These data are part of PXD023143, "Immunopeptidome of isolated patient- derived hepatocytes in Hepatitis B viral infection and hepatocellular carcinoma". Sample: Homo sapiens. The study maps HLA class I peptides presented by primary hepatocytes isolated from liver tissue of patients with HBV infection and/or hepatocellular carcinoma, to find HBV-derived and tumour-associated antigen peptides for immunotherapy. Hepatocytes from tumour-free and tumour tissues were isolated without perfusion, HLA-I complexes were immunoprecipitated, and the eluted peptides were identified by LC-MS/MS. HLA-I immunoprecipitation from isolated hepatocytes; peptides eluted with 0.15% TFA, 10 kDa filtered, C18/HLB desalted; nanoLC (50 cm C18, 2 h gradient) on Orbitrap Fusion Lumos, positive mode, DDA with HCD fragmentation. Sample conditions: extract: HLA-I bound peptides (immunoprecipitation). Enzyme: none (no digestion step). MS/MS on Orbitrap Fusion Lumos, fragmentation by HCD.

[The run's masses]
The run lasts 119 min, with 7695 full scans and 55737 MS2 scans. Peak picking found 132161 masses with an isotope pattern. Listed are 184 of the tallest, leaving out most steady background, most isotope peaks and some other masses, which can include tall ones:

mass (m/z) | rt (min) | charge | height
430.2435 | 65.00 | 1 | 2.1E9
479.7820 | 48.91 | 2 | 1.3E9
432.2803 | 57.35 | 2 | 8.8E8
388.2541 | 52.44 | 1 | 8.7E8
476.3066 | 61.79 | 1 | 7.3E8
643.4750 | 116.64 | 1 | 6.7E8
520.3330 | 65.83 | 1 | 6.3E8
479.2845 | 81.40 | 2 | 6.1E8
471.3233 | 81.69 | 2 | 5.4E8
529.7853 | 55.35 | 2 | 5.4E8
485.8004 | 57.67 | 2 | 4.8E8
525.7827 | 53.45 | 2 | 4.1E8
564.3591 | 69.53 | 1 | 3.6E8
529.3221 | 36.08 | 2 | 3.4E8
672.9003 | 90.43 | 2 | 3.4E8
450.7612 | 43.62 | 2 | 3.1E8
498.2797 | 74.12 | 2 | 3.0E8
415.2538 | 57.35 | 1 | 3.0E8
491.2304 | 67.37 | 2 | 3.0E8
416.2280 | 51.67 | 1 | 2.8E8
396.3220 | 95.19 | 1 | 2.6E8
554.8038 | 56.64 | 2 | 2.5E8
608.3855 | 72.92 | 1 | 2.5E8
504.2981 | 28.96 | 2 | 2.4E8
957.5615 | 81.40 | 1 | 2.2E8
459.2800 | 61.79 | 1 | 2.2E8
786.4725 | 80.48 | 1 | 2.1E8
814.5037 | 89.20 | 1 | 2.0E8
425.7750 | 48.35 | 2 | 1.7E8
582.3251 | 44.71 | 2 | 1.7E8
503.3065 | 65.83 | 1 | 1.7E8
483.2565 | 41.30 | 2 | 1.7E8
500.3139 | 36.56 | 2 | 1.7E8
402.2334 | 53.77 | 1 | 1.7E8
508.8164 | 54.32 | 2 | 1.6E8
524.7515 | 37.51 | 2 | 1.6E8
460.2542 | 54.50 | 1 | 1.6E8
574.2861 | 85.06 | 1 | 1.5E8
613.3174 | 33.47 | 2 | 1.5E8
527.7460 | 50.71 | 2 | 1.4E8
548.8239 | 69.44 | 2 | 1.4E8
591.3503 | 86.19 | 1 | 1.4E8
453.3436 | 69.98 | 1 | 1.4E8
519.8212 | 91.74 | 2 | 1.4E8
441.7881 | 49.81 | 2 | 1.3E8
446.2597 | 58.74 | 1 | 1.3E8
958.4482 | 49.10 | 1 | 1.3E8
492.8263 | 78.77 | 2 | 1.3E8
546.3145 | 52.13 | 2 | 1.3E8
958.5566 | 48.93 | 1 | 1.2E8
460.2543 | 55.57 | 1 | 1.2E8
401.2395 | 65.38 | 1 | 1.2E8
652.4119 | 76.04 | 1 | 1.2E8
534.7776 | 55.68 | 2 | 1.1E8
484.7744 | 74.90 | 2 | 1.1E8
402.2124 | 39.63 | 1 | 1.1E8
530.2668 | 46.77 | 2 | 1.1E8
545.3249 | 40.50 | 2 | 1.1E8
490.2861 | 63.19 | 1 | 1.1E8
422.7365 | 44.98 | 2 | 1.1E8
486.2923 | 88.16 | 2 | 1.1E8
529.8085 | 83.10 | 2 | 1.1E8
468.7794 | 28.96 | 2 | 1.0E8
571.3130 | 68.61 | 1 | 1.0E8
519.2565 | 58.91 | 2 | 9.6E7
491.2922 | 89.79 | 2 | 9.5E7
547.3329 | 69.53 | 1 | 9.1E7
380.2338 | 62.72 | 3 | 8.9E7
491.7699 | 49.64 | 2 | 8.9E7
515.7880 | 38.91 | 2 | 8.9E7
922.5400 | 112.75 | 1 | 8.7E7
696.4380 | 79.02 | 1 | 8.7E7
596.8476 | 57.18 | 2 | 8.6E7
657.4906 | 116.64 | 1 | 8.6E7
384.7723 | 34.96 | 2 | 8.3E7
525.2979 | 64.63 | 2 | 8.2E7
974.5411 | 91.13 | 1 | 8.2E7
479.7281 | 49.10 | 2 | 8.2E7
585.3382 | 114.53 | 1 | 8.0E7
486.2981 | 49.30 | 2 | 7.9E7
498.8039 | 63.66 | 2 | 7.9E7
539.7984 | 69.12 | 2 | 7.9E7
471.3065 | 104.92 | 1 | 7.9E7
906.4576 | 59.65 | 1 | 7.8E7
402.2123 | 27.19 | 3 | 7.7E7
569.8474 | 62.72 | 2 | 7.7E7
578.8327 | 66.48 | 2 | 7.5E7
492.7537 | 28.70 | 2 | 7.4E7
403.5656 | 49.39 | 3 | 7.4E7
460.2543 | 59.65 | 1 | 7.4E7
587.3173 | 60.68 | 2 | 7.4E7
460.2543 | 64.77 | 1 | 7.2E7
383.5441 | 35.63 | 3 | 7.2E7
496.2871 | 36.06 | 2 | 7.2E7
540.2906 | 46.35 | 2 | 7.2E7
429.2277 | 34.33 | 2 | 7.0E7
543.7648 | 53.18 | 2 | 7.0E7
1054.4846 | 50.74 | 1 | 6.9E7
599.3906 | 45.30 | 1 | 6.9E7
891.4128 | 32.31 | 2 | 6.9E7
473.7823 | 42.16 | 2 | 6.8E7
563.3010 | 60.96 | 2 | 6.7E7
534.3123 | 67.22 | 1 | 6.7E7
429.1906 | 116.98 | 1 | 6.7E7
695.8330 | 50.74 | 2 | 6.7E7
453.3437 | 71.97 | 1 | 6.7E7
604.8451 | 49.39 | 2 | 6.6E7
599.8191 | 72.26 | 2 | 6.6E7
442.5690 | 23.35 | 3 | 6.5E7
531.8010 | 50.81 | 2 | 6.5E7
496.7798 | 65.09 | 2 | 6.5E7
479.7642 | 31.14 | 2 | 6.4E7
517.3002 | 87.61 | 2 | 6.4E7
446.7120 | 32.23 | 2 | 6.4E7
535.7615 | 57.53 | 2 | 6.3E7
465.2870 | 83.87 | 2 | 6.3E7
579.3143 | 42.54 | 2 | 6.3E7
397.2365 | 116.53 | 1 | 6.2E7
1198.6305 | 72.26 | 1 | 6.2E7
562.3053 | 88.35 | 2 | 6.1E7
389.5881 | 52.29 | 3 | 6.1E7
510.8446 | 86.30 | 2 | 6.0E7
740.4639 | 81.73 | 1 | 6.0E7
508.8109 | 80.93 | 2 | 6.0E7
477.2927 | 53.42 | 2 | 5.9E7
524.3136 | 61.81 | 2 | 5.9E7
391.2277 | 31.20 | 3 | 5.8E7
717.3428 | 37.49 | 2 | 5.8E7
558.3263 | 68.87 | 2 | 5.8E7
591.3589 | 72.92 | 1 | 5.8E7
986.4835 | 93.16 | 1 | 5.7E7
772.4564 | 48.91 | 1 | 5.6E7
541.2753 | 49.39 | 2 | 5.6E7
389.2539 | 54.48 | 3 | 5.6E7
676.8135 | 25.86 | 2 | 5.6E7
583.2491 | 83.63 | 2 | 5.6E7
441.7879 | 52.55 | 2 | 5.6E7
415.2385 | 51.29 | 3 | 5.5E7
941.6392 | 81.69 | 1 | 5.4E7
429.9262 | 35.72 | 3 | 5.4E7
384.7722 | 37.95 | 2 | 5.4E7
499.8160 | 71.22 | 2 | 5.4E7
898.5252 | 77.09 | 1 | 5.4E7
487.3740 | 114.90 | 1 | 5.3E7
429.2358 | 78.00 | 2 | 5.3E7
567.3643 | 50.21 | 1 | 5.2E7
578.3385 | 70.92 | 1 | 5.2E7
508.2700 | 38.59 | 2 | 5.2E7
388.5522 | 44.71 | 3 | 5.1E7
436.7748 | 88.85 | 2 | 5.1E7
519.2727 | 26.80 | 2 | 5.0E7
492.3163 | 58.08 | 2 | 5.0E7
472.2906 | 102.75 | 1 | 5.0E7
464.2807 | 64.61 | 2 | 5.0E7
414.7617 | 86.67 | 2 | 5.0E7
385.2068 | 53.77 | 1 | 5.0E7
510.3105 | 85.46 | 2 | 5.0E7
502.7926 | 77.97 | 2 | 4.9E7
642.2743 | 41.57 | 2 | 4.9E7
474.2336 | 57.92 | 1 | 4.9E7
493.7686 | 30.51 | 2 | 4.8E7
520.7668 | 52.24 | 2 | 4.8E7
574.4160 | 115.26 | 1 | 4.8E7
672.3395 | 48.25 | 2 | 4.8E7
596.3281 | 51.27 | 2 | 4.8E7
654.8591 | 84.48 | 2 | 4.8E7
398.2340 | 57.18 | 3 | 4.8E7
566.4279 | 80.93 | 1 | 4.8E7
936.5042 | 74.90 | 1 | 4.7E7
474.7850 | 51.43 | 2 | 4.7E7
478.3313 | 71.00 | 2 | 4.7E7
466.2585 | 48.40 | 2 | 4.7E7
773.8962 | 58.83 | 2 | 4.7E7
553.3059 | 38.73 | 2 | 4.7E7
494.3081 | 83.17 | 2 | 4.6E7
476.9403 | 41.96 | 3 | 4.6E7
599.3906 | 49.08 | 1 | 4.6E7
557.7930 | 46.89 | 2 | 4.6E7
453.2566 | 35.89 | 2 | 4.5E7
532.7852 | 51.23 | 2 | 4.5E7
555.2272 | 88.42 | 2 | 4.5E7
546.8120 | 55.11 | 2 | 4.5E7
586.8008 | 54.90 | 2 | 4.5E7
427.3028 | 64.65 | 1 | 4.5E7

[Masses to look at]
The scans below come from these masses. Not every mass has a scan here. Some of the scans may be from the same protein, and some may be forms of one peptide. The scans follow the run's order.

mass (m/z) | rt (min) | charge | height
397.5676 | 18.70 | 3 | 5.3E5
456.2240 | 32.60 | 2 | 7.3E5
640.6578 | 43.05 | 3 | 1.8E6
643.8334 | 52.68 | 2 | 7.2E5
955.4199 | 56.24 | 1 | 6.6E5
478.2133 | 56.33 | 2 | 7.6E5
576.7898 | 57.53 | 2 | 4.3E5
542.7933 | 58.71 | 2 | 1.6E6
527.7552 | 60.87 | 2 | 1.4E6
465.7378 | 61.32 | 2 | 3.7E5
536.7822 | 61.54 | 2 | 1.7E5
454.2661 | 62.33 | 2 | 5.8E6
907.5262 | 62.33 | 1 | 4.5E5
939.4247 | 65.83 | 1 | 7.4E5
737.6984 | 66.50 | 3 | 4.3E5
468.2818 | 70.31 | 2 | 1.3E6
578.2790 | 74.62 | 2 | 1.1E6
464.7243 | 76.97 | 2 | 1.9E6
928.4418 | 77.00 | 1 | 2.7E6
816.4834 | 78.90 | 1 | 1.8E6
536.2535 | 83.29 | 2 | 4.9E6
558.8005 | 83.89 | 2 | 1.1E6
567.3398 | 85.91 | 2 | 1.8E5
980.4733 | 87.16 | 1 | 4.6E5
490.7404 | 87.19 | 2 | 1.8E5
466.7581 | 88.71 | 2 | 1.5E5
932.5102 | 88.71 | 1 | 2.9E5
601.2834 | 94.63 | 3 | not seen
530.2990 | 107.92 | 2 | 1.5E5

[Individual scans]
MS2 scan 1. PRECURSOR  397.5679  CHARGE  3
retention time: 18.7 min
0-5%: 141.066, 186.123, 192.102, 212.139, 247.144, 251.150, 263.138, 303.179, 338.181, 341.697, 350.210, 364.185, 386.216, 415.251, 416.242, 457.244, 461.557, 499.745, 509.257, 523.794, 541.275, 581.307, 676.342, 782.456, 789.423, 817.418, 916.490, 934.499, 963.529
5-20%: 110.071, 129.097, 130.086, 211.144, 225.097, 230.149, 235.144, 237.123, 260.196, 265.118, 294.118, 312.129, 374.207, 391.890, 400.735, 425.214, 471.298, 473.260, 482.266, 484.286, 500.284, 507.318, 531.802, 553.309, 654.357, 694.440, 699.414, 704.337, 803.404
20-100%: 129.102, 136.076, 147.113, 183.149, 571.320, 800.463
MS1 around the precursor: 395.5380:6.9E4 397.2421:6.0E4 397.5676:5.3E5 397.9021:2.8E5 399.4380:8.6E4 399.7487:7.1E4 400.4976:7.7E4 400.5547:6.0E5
Annotation:
y1-18	129.102
y5	571.320
Y immonium	136.076
y1	147.113
y7	800.463
y8^2	482.266
y6	699.414
internal VY-28	235.144
internal SSH	312.129
y1-17	130.086
parent-17^3	391.890
b2-17	211.144
y9^2	531.802
y4	484.286
internal SSHL	425.214
y2	260.196
y7^2	400.735
internal TK	230.149
internal YT-28	237.123
y5-18	553.309
H immonium	110.071
internal YT	265.118
b3-17	374.207
internal SH	225.097
internal SSH-18	294.118
y8-18^2	473.260
internal VY	263.138
internal SHL	338.181
internal HL	251.150
b8-18^2	457.244
y7-18	782.456
internal TK-18	212.139
y6-17^2	341.697
y8	963.529
y6^2	350.210
internal VYT	364.185
First choice: KVYTKSSHLK
Estimated confidence: 99%

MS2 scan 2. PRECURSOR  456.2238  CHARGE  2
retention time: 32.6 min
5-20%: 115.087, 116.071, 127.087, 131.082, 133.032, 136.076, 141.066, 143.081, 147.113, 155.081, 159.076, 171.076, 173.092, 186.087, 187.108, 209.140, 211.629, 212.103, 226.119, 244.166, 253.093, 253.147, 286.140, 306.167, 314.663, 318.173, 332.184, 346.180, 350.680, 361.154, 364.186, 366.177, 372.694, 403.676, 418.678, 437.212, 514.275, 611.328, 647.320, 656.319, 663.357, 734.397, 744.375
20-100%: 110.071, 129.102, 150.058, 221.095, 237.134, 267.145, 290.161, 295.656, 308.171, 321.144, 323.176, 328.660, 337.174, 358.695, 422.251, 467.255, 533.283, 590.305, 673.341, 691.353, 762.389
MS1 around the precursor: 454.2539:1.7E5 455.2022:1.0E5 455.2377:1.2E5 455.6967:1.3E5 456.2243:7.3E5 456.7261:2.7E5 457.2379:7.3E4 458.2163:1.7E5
Annotation:
y1	150.058
b7-18	673.341
y2	221.095
b3	308.171
b7-18^2	337.174
b5^2	267.145
b5	533.283
b7	691.353
b6	590.305
b8	762.389
b3-18	290.161
b2	237.134
H immonium	110.071
b6^2	295.656
a2	209.140
internal TA	173.092
internal GT-18	141.066
b8-18	744.375
internal PQ	226.119
internal GT-28	131.082
internal TA-18	155.081
internal QG	186.087
a7	663.357
b8-18^2	372.694
a8	734.397
b7^2	346.180
internal GT	159.076
y4-18	361.154
First choice: HVAPQGTAM
Estimated confidence: 99%

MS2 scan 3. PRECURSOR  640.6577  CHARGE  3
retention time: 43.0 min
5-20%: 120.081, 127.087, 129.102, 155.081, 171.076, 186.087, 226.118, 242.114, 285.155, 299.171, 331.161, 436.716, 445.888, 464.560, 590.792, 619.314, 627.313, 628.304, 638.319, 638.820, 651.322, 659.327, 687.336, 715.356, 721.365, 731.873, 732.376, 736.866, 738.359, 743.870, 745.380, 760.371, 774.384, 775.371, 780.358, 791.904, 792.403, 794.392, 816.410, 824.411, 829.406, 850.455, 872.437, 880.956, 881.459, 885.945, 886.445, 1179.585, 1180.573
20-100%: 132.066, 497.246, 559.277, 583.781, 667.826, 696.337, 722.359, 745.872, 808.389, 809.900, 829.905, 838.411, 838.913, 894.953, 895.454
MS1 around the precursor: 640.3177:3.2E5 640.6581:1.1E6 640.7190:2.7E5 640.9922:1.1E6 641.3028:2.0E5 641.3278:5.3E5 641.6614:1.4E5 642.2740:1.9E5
Annotation: none
First choice: unassigned

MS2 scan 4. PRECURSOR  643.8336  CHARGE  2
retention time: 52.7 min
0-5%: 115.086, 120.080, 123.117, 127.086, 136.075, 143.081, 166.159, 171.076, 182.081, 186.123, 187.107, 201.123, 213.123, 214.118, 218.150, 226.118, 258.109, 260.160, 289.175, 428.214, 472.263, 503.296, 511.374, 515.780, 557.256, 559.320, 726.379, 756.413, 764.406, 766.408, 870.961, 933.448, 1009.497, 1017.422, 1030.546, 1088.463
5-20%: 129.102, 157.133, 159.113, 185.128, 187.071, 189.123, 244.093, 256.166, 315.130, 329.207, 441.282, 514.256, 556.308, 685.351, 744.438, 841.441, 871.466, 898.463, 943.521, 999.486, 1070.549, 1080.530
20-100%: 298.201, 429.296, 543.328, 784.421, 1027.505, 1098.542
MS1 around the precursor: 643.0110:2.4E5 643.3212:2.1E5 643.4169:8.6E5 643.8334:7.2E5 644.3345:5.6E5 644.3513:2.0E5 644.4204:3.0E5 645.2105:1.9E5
Annotation: none
First choice: unassigned

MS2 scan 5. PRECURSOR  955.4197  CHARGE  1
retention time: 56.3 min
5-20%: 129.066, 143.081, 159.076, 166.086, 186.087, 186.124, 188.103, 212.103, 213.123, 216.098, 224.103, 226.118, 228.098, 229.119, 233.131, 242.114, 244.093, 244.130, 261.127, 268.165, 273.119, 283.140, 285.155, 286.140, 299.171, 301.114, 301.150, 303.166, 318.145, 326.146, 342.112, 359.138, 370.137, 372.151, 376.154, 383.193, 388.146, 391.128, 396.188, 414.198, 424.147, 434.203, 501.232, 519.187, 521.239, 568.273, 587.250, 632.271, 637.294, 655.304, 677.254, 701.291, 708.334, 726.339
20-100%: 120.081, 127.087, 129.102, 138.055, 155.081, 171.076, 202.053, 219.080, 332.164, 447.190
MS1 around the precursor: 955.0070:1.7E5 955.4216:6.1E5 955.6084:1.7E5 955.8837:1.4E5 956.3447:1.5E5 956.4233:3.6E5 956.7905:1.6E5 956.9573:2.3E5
Annotation:
b2	219.080
b2-64	155.081
b3	332.164
b4	447.190
F immonium	120.081
b6-64	568.273
internal IDGQ	414.198
internal DGQ	301.114
b6	632.271
b4-64	383.193
internal M(ox)ID	376.154
b7-64	655.304
internal DGQS	388.146
y4-18	434.203
internal IDG	286.140
internal GQS	273.119
y1	166.086
b7-18	701.291
b8-64	726.339
b3-64	268.165
First choice: AM(ox)IDGQSAF
Estimated confidence: 99%

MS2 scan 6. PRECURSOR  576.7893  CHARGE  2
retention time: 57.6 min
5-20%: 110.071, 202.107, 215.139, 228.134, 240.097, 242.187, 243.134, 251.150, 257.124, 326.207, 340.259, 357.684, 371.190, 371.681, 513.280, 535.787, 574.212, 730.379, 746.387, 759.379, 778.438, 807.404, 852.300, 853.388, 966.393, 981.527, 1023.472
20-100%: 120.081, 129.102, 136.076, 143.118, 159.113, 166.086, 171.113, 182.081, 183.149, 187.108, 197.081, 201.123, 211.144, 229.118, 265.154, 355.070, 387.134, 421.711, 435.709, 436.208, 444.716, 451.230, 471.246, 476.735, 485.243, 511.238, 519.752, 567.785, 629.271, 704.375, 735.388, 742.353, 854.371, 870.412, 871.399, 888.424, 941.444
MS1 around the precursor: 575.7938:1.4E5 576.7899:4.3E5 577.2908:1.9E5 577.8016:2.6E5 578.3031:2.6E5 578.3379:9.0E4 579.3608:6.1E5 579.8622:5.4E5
Annotation:
y1	166.086
F immonium	120.081
y2	265.154
b7-17	871.399
b6-17	742.353
b7	888.424
parent-18^2	567.785
b7-18^2	435.709
b8-18^2	485.243
b7-18	870.412
b5-17	629.271
b7^2	444.716
b3-17	387.134
b6-17^2	371.681
b2-17	240.097
b6	759.379
b2	257.124
b6-18^2	371.190
First choice: QQM(ox)KNLEVF
Estimated confidence: 85%

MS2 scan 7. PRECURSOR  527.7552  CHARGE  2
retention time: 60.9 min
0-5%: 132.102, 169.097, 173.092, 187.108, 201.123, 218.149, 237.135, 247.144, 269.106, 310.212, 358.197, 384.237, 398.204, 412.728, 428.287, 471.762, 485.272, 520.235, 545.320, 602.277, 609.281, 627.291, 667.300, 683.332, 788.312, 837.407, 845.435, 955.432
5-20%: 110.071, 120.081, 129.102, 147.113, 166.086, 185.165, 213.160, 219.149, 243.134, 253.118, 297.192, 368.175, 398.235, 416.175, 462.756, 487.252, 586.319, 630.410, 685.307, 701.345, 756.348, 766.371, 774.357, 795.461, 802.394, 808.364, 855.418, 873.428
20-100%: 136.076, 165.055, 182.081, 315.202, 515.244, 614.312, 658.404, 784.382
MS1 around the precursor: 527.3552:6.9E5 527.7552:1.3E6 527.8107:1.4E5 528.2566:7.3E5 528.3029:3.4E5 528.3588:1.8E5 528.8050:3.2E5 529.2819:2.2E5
Annotation:
y1	182.081
Y immonium	136.076
b5	614.312
b4	515.244
b7-18	784.382
b8-18	855.418
F immonium	120.081
y2	253.118
H immonium	110.071
b8	873.428
a2	219.149
b7	802.394
b6	701.345
internal MHV	368.175
a5	586.319
internal FMH	416.175
y7	808.364
a4	487.252
a8	845.435
b2	247.144
y8	955.432
internal MH	269.106
b6-18	683.332
internal HV	237.135
internal VS	187.108
internal VS-18	169.097
internal TA	173.092
First choice: VFMHVSTAY
Estimated confidence: 99%

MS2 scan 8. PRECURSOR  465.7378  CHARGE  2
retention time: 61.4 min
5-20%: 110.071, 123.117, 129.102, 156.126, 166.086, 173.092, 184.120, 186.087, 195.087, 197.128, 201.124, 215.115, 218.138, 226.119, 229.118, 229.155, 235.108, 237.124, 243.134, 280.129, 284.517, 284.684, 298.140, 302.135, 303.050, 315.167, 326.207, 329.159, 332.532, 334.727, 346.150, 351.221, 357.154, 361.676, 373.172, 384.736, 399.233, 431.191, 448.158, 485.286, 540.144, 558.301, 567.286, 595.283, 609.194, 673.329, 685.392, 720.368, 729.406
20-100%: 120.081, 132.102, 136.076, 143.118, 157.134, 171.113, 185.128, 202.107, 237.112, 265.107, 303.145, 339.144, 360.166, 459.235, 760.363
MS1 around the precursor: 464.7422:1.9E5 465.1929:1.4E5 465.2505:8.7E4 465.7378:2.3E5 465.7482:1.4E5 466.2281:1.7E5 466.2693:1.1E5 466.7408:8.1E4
Annotation:
a2	143.118
y7	760.363
y3	360.166
b2	171.113
F immonium	120.081
y4	459.235
y2	303.145
H immonium	110.071
y5	558.301
y6	673.329
internal VSD	302.135
y1	166.086
b4	373.172
First choice: AVSDVVGHF
Estimated confidence: 99%

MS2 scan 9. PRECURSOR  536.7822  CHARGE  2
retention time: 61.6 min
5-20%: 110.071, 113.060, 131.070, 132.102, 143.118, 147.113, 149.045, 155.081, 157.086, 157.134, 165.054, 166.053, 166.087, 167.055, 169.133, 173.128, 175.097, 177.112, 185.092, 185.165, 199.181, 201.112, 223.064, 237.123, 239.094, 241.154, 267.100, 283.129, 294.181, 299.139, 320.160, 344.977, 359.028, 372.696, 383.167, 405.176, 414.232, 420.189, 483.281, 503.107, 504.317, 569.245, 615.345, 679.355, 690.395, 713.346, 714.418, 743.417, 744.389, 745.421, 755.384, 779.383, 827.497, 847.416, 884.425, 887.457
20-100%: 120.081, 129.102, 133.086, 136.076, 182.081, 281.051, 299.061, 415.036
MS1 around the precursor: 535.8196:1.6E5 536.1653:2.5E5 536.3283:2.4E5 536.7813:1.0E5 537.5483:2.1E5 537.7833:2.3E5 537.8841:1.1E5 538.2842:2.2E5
Annotation:
y1-18	129.102
F immonium	120.081
b5	569.245
y2	294.181
H immonium	110.071
y1	147.113
y5	690.395
y6^2	414.232
y4	504.317
b7	779.383
b4	383.167
First choice: SSAHWPIFK
Estimated confidence: 90%

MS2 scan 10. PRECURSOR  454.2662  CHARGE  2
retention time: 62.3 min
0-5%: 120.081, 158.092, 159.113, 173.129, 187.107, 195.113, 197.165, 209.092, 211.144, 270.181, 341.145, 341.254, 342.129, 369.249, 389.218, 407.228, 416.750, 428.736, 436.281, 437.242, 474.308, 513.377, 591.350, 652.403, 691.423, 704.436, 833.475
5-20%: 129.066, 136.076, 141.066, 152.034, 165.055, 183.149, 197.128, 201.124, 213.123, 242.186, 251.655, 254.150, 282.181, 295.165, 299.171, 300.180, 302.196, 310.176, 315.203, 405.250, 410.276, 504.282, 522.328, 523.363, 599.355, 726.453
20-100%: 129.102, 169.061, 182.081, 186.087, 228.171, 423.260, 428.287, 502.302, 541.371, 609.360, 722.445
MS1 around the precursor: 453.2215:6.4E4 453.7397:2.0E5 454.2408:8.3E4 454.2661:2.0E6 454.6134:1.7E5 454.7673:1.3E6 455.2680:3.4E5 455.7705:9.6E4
Annotation:
b2	186.087
b2-17	169.061
internal LSVK	428.287
y3	423.260
y5	609.360
y6	722.445
internal VK	228.171
y1	182.081
y3-18	405.250
Y immonium	136.076
internal SVK	315.203
y4	522.328
b3	299.171
y2	295.165
b7	726.453
internal KL	242.186
internal LS	201.124
a2	158.092
internal VKL	341.254
internal SV-28	159.113
y7-18^2	416.750
y6-18	704.436
y7-17	833.475
internal SV	187.107
internal LS-28	173.129
y5-18	591.350
First choice: GQLSVKLY
Estimated confidence: 99%

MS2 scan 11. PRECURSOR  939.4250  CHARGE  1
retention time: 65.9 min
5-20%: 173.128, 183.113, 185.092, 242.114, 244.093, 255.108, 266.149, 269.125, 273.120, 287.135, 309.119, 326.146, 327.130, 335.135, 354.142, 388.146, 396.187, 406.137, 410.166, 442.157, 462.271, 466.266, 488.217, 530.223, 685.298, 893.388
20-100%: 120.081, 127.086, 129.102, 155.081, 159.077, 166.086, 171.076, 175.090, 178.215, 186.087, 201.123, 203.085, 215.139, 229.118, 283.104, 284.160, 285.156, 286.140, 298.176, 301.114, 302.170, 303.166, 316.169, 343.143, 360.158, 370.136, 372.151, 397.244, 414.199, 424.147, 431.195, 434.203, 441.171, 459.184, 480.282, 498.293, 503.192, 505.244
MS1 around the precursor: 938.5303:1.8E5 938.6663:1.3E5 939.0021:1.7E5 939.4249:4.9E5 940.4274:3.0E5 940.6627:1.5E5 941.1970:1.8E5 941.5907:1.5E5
Relative to scan 5, the neutral mass is about 15.99 Da lighter. Recurring here: scan 5's y1. Shifted by that mass: scan 5's b2 to 203.085, b3 to 316.169, b4 to 431.195.
Annotation:
b2	203.085
a2	175.090
F immonium	120.081
b3	316.169
b4	431.195
y4-18	434.203
y1	166.086
b7-18	685.298
b5	488.217
First choice: AMIDGQSAF
Estimated confidence: 98%

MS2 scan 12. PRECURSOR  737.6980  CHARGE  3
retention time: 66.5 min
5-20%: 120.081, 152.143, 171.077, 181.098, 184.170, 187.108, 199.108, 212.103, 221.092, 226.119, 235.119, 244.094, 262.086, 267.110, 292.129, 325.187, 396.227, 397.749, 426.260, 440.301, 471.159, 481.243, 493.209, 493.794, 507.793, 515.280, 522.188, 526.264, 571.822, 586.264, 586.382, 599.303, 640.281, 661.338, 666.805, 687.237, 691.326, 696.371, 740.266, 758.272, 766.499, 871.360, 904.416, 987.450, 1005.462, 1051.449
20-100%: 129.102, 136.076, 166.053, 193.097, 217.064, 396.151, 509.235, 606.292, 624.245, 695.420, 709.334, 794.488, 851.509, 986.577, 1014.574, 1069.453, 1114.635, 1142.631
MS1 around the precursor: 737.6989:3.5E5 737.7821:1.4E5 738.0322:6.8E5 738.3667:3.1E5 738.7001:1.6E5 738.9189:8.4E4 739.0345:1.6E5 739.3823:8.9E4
Annotation: none
First choice: no peptide assigned

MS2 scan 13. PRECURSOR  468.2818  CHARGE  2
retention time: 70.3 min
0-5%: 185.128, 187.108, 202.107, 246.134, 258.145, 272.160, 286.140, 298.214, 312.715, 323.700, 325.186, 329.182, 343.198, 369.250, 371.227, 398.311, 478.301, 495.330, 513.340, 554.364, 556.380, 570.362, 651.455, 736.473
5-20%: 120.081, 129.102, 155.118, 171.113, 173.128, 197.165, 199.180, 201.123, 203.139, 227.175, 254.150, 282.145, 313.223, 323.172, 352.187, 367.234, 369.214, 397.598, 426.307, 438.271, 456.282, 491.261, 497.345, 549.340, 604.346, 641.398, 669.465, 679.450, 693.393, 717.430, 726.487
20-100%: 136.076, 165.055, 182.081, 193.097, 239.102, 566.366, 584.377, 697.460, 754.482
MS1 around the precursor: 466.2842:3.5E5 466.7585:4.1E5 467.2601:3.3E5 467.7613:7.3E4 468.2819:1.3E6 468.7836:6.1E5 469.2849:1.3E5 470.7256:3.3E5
Annotation:
y1	182.081
y2	239.102
Y immonium	136.076
b6	584.377
b8	754.482
b7	697.460
b6-18	566.366
b5	497.345
a7	669.465
internal LAS-18	254.150
internal SL-28	173.128
b4	426.307
a8	726.487
b7-18	679.450
internal SL	201.123
y3	352.187
b3	313.223
internal LG	171.113
b8-18	736.473
internal LA	185.128
internal ALAS	343.198
a6	556.380
a4	398.311
internal SLG	258.145
internal LAL	298.214
internal LALA	369.250
internal ASLG	329.182
internal LAS	272.160
First choice: KLALASLGY
Estimated confidence: 99%

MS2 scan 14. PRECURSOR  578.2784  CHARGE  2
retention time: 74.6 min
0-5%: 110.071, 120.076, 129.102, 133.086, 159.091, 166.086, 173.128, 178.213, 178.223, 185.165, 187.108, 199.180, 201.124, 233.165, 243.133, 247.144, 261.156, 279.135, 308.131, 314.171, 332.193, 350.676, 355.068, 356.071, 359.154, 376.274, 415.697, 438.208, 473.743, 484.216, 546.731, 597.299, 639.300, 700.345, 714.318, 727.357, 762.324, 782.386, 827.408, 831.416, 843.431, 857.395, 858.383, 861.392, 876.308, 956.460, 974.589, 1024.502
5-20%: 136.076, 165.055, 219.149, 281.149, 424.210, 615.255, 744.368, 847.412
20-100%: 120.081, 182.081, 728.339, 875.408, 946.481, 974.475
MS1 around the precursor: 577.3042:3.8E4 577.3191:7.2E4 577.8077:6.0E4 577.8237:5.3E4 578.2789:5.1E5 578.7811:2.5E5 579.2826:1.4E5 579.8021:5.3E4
Annotation:
b7	875.408
b6	728.339
b8	974.475
y1	182.081
F immonium	120.081
a8	946.481
a7	847.412
b5	615.255
Y immonium	136.076
y2	281.149
internal PRDDIF	744.368
internal FV-28	219.149
internal FV	247.144
b5^2	308.131
y8	1024.502
internal PRDDI	597.299
b7^2	438.208
internal PRDD	484.216
b7-18	857.395
a6	700.345
b7-17	858.383
b8-18	956.460
First choice: MPRDDIFVY
Estimated confidence: 90%

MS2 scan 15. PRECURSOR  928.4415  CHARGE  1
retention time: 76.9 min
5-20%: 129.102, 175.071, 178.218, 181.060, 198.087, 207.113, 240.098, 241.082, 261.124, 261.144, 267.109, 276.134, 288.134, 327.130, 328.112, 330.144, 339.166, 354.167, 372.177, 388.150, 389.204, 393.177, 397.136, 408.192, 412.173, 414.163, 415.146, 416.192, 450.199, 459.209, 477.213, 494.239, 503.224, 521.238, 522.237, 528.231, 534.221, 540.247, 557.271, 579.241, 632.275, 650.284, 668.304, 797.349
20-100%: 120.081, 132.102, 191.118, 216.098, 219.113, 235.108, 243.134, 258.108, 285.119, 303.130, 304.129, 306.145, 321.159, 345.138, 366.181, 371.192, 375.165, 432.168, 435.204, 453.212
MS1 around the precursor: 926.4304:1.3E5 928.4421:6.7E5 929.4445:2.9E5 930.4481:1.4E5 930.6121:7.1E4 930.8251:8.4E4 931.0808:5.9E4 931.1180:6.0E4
Annotation:
F immonium	120.081
b2	219.113
b3	366.181
y3-18	371.192
a2	191.118
y2-18	243.134
internal SQE	345.138
b4	453.212
y1	132.102
internal SSQ	303.130
internal AFS	306.145
internal SSQ-18	285.119
b4-18	435.204
internal FSSQ	450.199
internal AFS-18	288.134
b5-18	522.237
y3	389.204
y4-17	459.209
b7	797.349
y2	261.144
internal AFSS	393.177
b5	540.247
internal SQE-18	327.130
b6	668.304
First choice: FAFSSQEL
Estimated confidence: 99%

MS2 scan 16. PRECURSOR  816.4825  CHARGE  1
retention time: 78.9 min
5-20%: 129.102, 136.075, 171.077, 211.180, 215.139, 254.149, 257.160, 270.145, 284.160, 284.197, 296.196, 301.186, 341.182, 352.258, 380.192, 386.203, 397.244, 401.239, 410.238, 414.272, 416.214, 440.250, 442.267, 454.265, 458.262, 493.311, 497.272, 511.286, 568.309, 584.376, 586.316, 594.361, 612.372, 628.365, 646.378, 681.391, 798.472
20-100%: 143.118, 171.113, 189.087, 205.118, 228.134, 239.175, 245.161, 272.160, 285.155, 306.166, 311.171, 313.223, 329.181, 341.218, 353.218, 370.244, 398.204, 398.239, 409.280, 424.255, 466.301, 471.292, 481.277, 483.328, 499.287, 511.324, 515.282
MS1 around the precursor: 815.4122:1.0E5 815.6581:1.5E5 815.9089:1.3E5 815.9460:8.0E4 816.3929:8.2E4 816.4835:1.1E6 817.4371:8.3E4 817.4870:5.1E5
Annotation:
a5	370.244
b5	398.239
a6	483.328
internal GGLT	329.181
internal IGG	228.134
a4	313.223
y3	306.166
b4	341.218
y2	205.118
a2	143.118
b2	171.113
b6	511.324
y6-18	515.282
internal GLT	272.160
b7-18	594.361
a7	584.376
b7	612.372
y7	646.378
b3	284.197
y4-18	401.239
b6-18	493.311
y5-18	458.262
y7-18	628.365
parent-18	798.472
b8-18	681.391
internal GLT-18	254.149
First choice: GIIGGLTSV
Estimated confidence: 99%

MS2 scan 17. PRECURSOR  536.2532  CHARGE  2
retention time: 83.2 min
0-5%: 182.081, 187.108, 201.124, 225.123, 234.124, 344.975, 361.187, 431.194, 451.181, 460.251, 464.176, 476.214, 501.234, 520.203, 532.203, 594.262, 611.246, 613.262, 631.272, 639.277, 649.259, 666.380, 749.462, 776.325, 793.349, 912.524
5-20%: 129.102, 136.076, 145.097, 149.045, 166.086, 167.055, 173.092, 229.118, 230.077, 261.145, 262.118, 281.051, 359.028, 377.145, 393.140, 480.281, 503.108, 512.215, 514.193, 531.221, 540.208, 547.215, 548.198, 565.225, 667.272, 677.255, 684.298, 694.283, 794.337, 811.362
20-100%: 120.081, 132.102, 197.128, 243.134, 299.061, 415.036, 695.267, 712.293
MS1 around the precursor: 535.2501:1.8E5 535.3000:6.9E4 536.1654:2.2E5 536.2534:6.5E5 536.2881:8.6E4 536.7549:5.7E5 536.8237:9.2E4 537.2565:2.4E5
Annotation:
y2-18	243.134
y1	132.102
b6	712.293
F immonium	120.081
b6-17	695.267
Y immonium	136.076
b5	565.225
b6-18	694.283
a2	145.097
y2	261.145
internal YDN	393.140
b2	173.092
internal VE	229.118
internal NF	262.118
b5-17	548.198
internal YDNF	540.208
internal DNF	377.145
b7-17	794.337
b7	811.362
b5-18	547.215
internal DN	230.077
a6	684.298
internal NFV	361.187
b4	451.181
b7-18	793.349
internal NF-28	234.124
internal DNFV	476.214
internal VE-28	201.124
internal AYDN	464.176
First choice: TAYDNFVEL
Estimated confidence: 98%

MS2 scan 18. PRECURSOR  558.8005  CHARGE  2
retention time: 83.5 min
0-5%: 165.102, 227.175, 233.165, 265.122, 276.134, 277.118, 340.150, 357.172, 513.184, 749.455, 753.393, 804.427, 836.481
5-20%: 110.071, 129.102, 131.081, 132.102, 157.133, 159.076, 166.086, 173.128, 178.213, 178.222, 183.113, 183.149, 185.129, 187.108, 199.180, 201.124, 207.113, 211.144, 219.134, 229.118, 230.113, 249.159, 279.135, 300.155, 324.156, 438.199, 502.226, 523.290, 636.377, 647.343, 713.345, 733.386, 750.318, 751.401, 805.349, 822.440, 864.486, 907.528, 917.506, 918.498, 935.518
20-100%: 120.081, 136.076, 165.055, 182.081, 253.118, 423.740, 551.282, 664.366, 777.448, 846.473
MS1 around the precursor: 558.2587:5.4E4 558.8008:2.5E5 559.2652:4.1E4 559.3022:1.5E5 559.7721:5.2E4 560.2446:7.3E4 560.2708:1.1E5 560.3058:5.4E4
Annotation:
y1	182.081
b6	664.366
Y immonium	136.076
b5	551.282
b8-18	846.473
y2	253.118
b7	777.448
b9	935.518
internal SA	159.076
internal PPE	324.156
a5	523.290
b2	211.144
b8	864.486
internal LS-28	173.128
b6-17	647.343
internal LS	201.124
internal PPEN	438.199
internal SA-28	131.081
a2	183.149
a9	907.528
internal LS-18	183.113
internal IL-28	199.180
b9-17	918.498
b9-18	917.506
internal IL	227.175
y3	340.150
a8	836.481
a7	749.455
First choice: LPPENILSAY
Estimated confidence: 99%

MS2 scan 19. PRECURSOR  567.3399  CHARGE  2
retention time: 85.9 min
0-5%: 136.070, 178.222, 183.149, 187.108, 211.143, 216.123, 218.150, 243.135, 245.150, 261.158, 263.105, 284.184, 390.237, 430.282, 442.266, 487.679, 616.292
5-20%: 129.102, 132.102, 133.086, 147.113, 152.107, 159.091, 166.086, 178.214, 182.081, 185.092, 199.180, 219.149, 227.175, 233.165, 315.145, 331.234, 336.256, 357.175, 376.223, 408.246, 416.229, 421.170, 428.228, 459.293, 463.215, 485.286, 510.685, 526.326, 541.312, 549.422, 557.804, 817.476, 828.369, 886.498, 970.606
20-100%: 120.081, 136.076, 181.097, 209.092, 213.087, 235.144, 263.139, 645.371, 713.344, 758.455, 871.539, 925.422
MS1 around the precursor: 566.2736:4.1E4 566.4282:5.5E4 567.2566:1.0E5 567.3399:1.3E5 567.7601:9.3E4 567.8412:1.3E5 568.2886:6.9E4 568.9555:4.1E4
Annotation:
a2	235.144
y7	871.539
Y immonium	136.076
y6	758.455
b2	263.139
y5	645.371
y1-18	129.102
internal LWQ	428.228
internal WQ	315.145
internal IL-28	199.180
y8	970.606
y3	331.234
b3	376.223
internal ILWQ	541.312
internal IL	227.175
y1	147.113
W immonium	159.091
y4	459.293
y4-17	442.266
y2	218.150
First choice: YVILWQLAK
Estimated confidence: 99%

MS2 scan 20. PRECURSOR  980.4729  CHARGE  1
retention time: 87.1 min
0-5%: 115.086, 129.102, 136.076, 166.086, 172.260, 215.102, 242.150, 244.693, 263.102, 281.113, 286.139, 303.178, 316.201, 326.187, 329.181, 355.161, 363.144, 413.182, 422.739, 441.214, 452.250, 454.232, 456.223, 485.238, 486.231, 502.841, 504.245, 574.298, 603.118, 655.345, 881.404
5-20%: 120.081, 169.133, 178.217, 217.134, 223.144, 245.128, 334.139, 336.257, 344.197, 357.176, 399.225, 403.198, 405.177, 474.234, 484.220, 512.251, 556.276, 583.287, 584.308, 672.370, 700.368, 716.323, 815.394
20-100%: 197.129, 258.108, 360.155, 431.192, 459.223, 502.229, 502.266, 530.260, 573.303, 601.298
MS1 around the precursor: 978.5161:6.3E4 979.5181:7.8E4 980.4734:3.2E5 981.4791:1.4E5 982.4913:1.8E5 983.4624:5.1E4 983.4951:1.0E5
Annotation:
internal PFD	360.155
internal PFDAA	502.229
b6	601.298
internal PFDA	431.192
a6	573.303
b4	459.223
b5	530.260
internal DAA	258.108
b2	197.129
a5	502.266
a2	169.133
a7	672.370
F immonium	120.081
internal DAAV	357.176
b8	815.394
b7	700.368
internal FDA	334.139
b5-18	512.251
b6-18	583.287
internal FDAA	405.177
b3	344.197
y8	881.404
y2-18	263.102
internal AAV	242.150
y2	281.113
y5-18	504.245
internal AVD	286.139
b4-18	441.214
y1	166.086
a3	316.201
First choice: VPFDAAVDF
Estimated confidence: 99%

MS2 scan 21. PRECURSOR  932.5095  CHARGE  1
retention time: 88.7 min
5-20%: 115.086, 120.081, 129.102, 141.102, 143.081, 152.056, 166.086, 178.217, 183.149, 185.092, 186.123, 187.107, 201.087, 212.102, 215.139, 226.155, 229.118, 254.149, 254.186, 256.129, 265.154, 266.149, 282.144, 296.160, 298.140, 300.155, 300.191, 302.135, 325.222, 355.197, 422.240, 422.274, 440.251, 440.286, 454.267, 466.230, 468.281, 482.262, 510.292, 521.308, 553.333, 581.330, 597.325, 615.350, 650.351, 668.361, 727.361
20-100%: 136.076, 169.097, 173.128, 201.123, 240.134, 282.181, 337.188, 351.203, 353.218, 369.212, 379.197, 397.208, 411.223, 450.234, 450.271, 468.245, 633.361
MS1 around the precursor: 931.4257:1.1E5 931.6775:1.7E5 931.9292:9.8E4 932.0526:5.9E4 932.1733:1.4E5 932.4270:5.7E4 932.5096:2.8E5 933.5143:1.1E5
Annotation:
internal PAL	282.181
a4	369.212
a2	201.123
b5	468.245
y6	633.361
b4-18	379.197
b5-18	450.234
internal APAL	353.218
internal APA	240.134
b4	397.208
b3	300.155
b2	229.118
internal PALSV	468.281
b6	581.330
F immonium	120.081
y6-18	615.350
b7	668.361
b7-18	650.351
a6	553.333
a5	440.251
y2	265.154
y1	166.086
internal LSV	300.191
First choice: EVAPALSVF
Estimated confidence: 99%

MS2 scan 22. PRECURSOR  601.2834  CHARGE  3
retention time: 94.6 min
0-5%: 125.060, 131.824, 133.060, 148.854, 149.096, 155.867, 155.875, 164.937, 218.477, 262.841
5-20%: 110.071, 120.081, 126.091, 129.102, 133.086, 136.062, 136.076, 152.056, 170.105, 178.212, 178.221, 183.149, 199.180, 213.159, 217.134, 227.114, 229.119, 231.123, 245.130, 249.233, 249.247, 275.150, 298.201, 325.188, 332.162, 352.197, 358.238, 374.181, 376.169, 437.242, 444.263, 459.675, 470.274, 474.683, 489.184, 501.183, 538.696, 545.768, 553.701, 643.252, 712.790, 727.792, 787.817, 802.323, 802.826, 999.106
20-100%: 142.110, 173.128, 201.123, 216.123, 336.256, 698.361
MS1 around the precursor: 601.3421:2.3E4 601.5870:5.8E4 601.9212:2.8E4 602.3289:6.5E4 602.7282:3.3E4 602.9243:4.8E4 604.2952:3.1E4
Annotation: none
First choice: unknown

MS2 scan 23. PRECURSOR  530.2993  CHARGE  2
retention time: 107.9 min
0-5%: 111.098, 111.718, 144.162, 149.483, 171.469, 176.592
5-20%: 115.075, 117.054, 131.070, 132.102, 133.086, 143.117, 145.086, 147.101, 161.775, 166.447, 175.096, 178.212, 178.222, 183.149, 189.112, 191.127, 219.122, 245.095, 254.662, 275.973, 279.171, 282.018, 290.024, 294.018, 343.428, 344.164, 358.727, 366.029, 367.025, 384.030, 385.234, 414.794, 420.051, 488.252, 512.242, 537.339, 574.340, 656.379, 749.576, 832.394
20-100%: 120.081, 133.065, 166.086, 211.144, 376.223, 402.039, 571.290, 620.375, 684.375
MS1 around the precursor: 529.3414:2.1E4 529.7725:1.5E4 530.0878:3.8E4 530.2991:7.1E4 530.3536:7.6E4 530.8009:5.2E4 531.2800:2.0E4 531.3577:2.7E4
Annotation:
b7	684.375
y1	166.086
b6	571.290
F immonium	120.081
y3	376.223
b7-64	620.375
a7	656.379
internal PVGGLL	537.339
y2	279.171
b3	344.164
b2	245.095
First choice: M(ox)PVGGLLPLF
Estimated confidence: 95%

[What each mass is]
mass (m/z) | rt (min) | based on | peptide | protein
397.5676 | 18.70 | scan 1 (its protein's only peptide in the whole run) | KVYTKSSHLK | KLF3 (or a close relative) (rests on one peptide)
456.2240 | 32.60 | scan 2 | HVAPQGTAM | C8G
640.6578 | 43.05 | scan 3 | unassigned | -
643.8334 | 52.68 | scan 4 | unassigned | -
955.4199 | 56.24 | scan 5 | AM(ox)IDGQSAF | YTHDF2
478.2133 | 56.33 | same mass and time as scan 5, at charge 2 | AM(ox)IDGQSAF | YTHDF2
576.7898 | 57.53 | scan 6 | QQM(ox)KNLEVF | FAR1
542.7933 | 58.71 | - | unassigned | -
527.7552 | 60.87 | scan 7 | VFMHVSTAY | FAR1
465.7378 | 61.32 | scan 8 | AVSDVVGHF | TOX4
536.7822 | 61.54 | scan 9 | SSAHWPIFK | EIF3B
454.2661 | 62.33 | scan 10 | GQLSVKLY | C8G
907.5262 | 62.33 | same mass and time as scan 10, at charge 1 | GQLSVKLY | C8G
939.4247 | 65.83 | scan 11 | AMIDGQSAF | YTHDF2
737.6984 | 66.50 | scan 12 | unassigned | -
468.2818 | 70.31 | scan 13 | KLALASLGY | PDCD6IP
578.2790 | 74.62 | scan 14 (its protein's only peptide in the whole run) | MPRDDIFVY | USP4 (rests on one peptide)
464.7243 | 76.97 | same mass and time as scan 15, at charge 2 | FAFSSQEL | ZFP36L1
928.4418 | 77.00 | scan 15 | FAFSSQEL | ZFP36L1
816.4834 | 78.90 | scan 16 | GIIGGLTSV | VPS13D
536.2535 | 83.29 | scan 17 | TAYDNFVEL | PDCD6IP
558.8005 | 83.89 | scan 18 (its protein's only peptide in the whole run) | LPPENILSAY | APCS (rests on one peptide)
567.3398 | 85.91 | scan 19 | YVILWQLAK | STAG2
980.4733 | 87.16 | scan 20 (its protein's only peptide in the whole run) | VPFDAAVDF | DUOX1 (or a close relative) (rests on one peptide)
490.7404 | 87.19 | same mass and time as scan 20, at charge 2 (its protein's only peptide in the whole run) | VPFDAAVDF | DUOX1 (or a close relative) (rests on one peptide)
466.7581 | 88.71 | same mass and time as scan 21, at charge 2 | EVAPALSVF | STRN
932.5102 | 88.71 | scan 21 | EVAPALSVF | STRN
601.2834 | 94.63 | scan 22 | unassigned | -
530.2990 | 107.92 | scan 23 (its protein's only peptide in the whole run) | M(ox)PVGGLLPLF | MAN1A1 (rests on one peptide)

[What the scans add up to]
- Scans 2 and 10: 2 peptides of Complement component C8 gamma chain (C8G, P07360). These scans cover residues 76-84 and 144-151 of its 202 residues.
- Scans 6 and 7: 2 peptides of Fatty acyl-CoA reductase 1 (FAR1, Q8WVX9). These scans cover residues 140-155 of its 515 residues.
- Scans 13 and 17: 2 peptides of Programmed cell death 6-interacting protein (PDCD6IP, Q8WUM4). These scans cover residues 110-118 and 658-666 of its 868 residues.